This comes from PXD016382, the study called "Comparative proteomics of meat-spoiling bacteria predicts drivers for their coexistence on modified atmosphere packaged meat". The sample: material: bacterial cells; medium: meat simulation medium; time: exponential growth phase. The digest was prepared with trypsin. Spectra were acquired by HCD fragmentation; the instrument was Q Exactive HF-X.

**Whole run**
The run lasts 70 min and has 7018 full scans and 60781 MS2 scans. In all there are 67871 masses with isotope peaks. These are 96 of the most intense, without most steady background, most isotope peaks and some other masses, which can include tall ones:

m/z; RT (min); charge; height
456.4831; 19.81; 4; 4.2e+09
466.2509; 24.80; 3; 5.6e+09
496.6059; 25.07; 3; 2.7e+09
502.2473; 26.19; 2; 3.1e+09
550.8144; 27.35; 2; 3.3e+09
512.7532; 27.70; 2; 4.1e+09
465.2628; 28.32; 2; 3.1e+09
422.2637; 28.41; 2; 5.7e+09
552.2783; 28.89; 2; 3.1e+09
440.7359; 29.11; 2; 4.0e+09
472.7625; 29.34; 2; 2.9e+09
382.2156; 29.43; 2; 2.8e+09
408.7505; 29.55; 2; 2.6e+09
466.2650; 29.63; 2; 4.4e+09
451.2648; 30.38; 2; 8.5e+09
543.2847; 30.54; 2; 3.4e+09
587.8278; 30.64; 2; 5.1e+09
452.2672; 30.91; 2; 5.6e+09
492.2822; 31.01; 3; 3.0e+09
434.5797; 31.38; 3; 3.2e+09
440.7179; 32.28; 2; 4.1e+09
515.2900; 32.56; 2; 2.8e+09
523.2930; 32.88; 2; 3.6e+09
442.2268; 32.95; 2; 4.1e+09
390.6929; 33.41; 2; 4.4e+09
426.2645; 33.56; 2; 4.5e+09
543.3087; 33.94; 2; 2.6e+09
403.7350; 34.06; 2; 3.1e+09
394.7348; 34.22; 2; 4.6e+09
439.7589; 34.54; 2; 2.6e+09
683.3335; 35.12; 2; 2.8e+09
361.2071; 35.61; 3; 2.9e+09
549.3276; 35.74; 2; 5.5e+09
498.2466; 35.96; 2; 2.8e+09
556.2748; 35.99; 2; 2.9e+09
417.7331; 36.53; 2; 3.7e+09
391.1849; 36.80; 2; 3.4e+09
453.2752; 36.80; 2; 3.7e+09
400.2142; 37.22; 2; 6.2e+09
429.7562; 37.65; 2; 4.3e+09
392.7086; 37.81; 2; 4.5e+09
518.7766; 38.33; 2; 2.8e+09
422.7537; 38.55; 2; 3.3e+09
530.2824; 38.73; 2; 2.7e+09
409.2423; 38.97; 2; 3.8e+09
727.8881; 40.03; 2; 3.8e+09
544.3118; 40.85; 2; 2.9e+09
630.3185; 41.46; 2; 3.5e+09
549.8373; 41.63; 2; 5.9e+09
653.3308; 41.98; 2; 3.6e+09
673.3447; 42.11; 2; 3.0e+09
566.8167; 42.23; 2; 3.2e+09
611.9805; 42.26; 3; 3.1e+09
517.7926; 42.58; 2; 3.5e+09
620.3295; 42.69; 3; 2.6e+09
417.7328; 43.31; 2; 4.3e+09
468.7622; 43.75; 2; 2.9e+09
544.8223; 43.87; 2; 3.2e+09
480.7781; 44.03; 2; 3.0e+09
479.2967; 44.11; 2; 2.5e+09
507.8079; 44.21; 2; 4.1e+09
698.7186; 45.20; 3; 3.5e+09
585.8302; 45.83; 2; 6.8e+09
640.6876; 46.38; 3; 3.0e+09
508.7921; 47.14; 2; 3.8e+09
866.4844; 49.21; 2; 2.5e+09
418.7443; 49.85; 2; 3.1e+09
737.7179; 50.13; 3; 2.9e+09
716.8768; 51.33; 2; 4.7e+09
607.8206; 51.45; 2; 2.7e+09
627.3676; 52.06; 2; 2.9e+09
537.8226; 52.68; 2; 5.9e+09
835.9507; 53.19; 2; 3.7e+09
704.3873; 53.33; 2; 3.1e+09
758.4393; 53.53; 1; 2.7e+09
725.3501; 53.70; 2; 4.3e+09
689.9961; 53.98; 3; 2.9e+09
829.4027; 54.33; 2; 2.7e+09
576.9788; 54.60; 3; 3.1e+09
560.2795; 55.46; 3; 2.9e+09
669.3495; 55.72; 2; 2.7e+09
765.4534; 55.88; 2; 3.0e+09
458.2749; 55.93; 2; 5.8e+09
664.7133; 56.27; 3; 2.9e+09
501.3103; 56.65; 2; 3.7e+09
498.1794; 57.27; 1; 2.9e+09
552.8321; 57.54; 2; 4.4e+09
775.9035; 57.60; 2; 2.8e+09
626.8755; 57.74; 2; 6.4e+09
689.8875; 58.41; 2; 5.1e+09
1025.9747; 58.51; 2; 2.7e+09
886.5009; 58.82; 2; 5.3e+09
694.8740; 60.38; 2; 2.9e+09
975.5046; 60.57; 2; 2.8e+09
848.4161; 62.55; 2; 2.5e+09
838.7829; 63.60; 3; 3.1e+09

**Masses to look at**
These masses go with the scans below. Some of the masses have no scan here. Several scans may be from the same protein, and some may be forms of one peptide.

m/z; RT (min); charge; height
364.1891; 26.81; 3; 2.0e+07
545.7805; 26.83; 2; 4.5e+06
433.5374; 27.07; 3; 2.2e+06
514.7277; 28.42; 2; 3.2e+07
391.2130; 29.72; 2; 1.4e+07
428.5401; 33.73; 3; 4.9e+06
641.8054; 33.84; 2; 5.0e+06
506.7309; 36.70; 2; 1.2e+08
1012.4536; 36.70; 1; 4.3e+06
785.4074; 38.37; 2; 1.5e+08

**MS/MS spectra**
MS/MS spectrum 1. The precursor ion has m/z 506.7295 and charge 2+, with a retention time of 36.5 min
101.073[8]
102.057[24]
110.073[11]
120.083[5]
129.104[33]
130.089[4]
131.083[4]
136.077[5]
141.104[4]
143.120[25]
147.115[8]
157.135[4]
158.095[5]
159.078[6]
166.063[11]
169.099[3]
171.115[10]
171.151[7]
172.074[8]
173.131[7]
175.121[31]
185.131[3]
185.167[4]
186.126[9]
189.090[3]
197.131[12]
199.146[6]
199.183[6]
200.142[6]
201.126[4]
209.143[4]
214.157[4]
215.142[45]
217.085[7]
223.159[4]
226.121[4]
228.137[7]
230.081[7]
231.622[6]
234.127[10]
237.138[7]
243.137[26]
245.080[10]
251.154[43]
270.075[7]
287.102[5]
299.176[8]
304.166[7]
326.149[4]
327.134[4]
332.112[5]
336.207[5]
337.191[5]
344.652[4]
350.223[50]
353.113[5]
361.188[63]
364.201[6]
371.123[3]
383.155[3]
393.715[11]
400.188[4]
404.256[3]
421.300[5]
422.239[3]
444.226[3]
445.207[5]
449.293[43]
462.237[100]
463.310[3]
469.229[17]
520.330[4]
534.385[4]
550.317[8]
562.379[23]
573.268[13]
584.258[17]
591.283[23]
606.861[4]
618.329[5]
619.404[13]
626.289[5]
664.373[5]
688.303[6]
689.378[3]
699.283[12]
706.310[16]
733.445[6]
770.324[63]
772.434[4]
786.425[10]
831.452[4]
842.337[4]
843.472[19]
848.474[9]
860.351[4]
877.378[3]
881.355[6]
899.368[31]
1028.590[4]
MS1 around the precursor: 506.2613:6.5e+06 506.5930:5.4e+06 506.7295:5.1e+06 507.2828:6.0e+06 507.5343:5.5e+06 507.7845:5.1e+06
Ranked matches:
#1 IEADDYMR 99%
Fragment annotation:
102.06: E immonium
136.08: Y immonium
158.10: y(1)-17
175.12: y(1)
215.14: a(2)
243.14: b(2)
469.23: y(3)
584.26: y(4)
699.28: y(5)
770.32: y(6)
881.36: y(7)-18
899.37: y(7)

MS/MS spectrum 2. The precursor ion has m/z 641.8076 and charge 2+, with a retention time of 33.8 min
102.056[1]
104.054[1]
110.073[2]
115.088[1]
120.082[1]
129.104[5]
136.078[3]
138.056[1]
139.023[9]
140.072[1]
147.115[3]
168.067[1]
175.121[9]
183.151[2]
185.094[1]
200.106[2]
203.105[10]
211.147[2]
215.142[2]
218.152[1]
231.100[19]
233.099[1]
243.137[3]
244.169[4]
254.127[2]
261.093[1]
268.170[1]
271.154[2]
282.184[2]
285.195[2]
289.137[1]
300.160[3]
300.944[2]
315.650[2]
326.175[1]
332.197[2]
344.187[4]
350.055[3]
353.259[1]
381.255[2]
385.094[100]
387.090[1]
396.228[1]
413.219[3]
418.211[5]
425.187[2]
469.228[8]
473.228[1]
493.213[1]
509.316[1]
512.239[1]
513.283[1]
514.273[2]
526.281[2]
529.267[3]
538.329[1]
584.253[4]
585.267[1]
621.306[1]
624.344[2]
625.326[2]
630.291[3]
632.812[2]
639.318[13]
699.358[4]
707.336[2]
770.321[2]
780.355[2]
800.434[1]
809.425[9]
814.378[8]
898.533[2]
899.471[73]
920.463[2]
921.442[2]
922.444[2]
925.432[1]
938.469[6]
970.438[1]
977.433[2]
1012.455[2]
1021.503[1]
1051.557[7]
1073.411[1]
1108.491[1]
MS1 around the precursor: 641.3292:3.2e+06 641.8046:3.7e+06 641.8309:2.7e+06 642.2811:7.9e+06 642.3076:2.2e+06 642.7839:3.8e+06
Against scan 1, this peptide measures about 270.16 Da heavier. Shared peaks include that scan's y(1), y(3), y(4) and y(6). Moved by the same mass: that scan's b(2) to 513.28 (b(5) here).
Ranked matches:
#1 GGRIEADDYMR 90%
Fragment annotation:
102.06: E immonium
104.05: M immonium
136.08: Y immonium
175.12: y(1)
254.13: b(3)-17
271.15: b(3)
289.14: y(2)-17
469.23: y(3)
513.28: b(5)
584.25: y(4)
699.36: b(7)
770.32: y(6)
814.38: b(8)
977.43: b(9)
1012.46: y(8)
1108.49: b(10)

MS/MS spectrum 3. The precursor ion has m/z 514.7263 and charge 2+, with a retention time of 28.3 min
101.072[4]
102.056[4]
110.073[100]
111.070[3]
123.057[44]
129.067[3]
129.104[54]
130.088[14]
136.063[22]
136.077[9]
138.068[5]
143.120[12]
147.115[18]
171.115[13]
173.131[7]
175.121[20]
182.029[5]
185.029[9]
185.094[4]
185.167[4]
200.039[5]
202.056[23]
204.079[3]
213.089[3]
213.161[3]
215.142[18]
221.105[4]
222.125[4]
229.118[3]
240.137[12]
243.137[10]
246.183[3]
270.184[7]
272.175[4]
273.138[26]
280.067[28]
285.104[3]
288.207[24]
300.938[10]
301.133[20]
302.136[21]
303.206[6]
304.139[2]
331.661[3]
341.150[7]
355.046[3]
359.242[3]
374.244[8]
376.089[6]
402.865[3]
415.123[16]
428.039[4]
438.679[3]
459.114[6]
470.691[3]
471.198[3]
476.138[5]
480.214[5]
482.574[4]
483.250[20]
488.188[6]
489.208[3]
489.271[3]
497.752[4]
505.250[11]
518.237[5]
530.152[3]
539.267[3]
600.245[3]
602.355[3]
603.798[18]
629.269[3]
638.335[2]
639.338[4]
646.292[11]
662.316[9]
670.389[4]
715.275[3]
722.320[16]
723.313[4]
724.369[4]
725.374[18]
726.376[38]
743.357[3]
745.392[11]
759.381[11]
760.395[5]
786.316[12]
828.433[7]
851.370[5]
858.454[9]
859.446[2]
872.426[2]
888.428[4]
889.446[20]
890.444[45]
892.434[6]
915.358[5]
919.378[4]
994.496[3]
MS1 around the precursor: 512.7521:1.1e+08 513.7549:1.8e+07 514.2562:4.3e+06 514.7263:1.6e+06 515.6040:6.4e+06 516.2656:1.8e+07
Compared with scan 1, this peptide measures about 15.99 Da heavier. Recurring here: that scan's b(2) and y(1). Moved by the same mass: scan 1's y(4) to 600.25, y(5) to 715.28, y(6) to 786.32, y(7) to 915.36.
Ranked matches:
#1 IEADDYM[+15.9949]R 90%
Fragment annotation:
102.06: E immonium
136.08: Y immonium
175.12: y(1)
215.14: a(2)
243.14: b(2)
600.25: y(4)
715.28: y(5)
722.32: y(6)-64
786.32: y(6)
915.36: y(7)

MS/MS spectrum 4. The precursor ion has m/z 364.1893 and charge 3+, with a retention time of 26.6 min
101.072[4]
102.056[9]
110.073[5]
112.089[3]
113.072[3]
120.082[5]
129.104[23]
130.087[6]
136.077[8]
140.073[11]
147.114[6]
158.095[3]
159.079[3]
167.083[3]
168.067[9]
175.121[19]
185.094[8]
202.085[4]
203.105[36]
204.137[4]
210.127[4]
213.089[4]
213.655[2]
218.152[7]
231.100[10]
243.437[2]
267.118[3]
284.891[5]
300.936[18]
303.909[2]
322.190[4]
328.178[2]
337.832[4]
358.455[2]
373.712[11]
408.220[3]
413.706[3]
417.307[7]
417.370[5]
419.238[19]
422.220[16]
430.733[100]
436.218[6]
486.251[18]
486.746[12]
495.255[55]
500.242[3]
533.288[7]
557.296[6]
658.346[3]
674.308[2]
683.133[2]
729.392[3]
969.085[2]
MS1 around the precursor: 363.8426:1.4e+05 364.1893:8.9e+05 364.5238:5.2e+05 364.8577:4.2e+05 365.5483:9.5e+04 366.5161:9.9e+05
Ranked matches:
#1 TENGRNPFR 99%
Fragment annotation:
102.06: E immonium
112.09: R-17 immonium
120.08: F immonium
158.10: y(1)-17
175.12: y(1)
203.11: a(2)
210.13: y(3)^2
213.09: b(2)-18
231.10: b(2)
322.19: y(2)
328.18: int. NGR
373.71: y(6)^2
422.22: y(7)-17^2
430.73: y(7)^2
486.25: y(8)-18^2
486.75: y(8)-17^2
495.26: y(8)^2
533.29: y(4)
729.39: y(6)-17

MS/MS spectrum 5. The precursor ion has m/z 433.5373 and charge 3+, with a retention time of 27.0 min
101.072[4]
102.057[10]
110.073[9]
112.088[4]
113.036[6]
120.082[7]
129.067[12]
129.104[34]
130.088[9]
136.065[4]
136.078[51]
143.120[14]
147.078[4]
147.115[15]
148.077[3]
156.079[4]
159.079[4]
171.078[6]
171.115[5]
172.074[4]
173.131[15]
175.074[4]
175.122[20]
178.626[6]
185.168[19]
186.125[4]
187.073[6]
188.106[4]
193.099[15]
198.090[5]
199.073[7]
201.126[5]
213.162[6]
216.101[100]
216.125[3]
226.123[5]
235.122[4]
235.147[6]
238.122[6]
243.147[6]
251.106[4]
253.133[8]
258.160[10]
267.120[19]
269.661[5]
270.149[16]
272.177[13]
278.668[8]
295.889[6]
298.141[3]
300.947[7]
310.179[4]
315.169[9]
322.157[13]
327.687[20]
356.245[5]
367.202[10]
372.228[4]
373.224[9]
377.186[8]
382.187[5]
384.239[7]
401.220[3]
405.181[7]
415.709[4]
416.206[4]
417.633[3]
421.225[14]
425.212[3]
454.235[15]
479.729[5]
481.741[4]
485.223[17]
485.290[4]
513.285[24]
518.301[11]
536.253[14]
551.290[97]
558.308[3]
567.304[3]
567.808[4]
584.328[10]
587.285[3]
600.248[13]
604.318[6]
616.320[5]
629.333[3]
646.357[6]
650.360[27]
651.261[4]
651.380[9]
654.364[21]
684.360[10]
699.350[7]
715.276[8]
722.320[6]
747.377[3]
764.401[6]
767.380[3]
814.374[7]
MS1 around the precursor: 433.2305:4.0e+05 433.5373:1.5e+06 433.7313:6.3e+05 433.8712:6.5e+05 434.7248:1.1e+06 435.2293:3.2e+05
Relative to scan 2, the neutral mass is about 15.99 Da heavier. The peaks in common include scan 2's b(5), b(7), b(8) and y(1). Moved by the same mass: scan 2's y(3) to 485.22, y(4) to 600.25.
Ranked matches:
#1 GGRIEADDYM[+15.9949]R 99%
Fragment annotation:
102.06: E immonium
112.09: R-17 immonium
136.08: b(3)^2
175.12: y(1)
258.16: y(2)-64
322.16: y(2)
356.25: a(4)
384.24: b(4)
421.23: y(3)-64
485.22: y(3)
485.29: a(5)
513.29: b(5)
536.25: y(4)-64
567.30: b(6)-17
584.33: b(6)
600.25: y(4)
699.35: b(7)
715.28: y(5)
722.32: y(6)-64
814.37: b(8)

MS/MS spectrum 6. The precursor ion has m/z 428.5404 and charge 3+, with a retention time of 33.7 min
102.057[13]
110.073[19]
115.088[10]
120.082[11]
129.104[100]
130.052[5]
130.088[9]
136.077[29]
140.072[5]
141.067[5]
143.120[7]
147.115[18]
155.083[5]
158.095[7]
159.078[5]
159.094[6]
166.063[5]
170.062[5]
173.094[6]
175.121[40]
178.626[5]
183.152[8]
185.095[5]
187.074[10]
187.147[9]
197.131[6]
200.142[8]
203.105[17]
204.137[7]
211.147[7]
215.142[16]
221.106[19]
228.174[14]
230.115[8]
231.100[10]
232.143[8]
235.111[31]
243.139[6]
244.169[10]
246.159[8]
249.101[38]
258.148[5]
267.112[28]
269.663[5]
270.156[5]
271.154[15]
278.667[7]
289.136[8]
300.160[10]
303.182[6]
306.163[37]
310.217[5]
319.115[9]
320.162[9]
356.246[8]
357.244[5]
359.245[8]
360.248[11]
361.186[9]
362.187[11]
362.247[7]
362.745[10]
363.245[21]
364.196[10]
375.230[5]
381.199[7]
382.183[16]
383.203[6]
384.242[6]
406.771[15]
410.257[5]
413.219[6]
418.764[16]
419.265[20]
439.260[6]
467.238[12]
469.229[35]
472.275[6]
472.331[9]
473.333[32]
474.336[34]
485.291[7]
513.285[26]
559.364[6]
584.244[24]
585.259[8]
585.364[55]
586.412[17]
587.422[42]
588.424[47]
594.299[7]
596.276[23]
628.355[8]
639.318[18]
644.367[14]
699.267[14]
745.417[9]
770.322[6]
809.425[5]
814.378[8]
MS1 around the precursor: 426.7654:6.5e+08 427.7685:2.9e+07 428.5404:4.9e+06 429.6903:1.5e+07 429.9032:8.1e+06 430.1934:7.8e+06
Ranked matches:
#1 GGRIEADDYMR picked at isotope +1 99%
Fragment annotation:
102.06: E immonium
136.08: b(3)^2
158.10: y(1)-17
175.12: y(1)
271.15: b(3)
289.14: y(2)-17
306.16: y(2)
356.25: a(4)
384.24: b(4)
469.23: y(3)
485.29: a(5)
513.29: b(5)
770.32: y(6)
814.38: b(8)

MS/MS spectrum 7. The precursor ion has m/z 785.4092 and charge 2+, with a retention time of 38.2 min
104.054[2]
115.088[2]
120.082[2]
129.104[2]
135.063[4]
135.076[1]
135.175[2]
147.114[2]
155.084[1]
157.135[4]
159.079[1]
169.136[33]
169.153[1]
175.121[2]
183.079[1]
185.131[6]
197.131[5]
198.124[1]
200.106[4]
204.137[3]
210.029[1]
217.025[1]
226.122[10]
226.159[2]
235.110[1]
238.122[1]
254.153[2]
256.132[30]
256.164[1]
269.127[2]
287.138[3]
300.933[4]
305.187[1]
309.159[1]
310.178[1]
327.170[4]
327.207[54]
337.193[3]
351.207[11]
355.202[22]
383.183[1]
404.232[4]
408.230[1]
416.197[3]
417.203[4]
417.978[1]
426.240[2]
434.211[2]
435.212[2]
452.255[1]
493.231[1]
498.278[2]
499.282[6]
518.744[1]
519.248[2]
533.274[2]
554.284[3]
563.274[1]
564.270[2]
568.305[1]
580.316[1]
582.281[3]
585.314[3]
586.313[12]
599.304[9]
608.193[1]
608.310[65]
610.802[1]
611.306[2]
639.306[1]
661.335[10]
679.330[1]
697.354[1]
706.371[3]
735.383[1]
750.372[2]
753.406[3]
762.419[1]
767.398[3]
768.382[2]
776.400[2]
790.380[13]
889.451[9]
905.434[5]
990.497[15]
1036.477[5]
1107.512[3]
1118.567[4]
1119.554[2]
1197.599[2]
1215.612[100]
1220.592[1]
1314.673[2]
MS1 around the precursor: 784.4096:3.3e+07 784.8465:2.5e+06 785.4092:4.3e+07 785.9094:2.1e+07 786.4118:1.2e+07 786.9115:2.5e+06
Ranked matches:
#1 TGPVPQTVEGAESAAR 99%
Fragment annotation:
155.08: int. GP
159.08: b(2)
169.14: int. PV-28
175.12: y(1)
197.13: int. PV
198.12: int. PQ-28
226.12: int. PQ
238.12: b(3)-18
254.15: int. GPV
256.13: b(3)
309.16: int. PQT-18
327.17: int. PQT
327.21: a(4)
337.19: b(4)-18
351.21: int. GPVP
355.20: b(4)
404.23: y(4)
426.24: int. VPQT
452.26: b(5)
533.27: y(5)
580.32: b(6)
599.30: y(12)-18^2
608.31: y(12)^2
661.34: y(7)
706.37: y(14)^2
762.42: b(8)-18
776.40: p-18^2
790.38: y(8)
889.45: y(9)
990.50: y(10)
1118.57: y(11)
1197.60: y(12)-18
1215.61: y(12)
1314.67: y(13)

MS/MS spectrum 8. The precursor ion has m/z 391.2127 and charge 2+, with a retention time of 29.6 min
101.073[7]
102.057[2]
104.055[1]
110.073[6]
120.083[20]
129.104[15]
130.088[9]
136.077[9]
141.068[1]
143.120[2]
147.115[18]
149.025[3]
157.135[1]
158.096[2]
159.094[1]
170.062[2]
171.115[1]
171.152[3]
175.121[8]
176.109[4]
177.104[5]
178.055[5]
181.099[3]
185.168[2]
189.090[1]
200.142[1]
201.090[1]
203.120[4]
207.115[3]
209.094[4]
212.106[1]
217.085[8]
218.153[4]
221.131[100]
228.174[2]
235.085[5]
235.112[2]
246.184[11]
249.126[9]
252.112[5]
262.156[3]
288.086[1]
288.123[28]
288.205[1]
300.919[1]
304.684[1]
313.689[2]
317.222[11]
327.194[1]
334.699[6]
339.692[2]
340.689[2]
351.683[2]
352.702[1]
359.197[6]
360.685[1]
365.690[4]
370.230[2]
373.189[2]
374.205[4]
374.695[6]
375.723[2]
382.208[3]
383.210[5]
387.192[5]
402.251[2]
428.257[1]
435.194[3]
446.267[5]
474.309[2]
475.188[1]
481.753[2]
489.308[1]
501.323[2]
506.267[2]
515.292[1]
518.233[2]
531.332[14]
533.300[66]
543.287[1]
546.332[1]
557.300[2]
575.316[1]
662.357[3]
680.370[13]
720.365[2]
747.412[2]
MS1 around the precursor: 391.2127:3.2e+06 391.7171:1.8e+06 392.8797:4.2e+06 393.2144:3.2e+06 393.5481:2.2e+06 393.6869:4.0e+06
Ranked matches:
#1 TFSEAVK 99%
Fragment annotation:
102.06: E immonium
120.08: F immonium
129.10: y(1)-18
130.09: y(1)-17
143.12: int. AV-28
147.12: y(1)
171.12: int. AV
189.09: int. SE-28
201.09: int. EA
207.12: int. FS-28
217.09: int. SE
221.13: a(2)
228.17: y(2)-18
235.11: int. FS
246.18: y(2)
249.13: b(2)
288.12: int. SEA
317.22: y(3)
340.69: y(6)^2
382.21: p-18^2
387.19: int. SEAV
428.26: y(4)-18
435.19: int. FSEA
446.27: y(4)
515.29: y(5)-18
518.23: b(5)-18
533.30: y(5)
662.36: y(6)-18
680.37: y(6)

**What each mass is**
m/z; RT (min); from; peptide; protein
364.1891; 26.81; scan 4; TENGRNPFR; NADH:ubiquinone reductase (non-electrogenic) (A0AB35G001)
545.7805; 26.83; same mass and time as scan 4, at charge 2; TENGRNPFR; NADH:ubiquinone reductase (non-electrogenic) (A0AB35G001)
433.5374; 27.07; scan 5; GGRIEADDYM[+15.9949]R; NADH:ubiquinone reductase (non-electrogenic) (A0AB35G001)
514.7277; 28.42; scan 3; IEADDYM[+15.9949]R; NADH:ubiquinone reductase (non-electrogenic) (A0AB35G001)
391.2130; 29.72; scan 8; TFSEAVK; NADH:ubiquinone reductase (non-electrogenic) (A0AB35G001)
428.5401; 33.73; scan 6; GGRIEADDYMR picked at isotope +1; NADH:ubiquinone reductase (non-electrogenic) (A0AB35G001)
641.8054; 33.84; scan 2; GGRIEADDYMR; NADH:ubiquinone reductase (non-electrogenic) (A0AB35G001)
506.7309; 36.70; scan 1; IEADDYMR; NADH:ubiquinone reductase (non-electrogenic) (A0AB35G001)
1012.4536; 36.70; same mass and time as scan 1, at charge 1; IEADDYMR; NADH:ubiquinone reductase (non-electrogenic) (A0AB35G001)
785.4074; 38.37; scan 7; TGPVPQTVEGAESAAR; NADH:ubiquinone reductase (non-electrogenic) (A0AB35G001)

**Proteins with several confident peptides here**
- Scans 1, 2, 3, 4, 5, 6, 7 and 8: 5 peptides of NADH:ubiquinone reductase (non-electrogenic) (KII88_06460, A0AB35G001). These scans cover residues 281-291, 317-332, 349-355 and 414-422 of its 556 residues.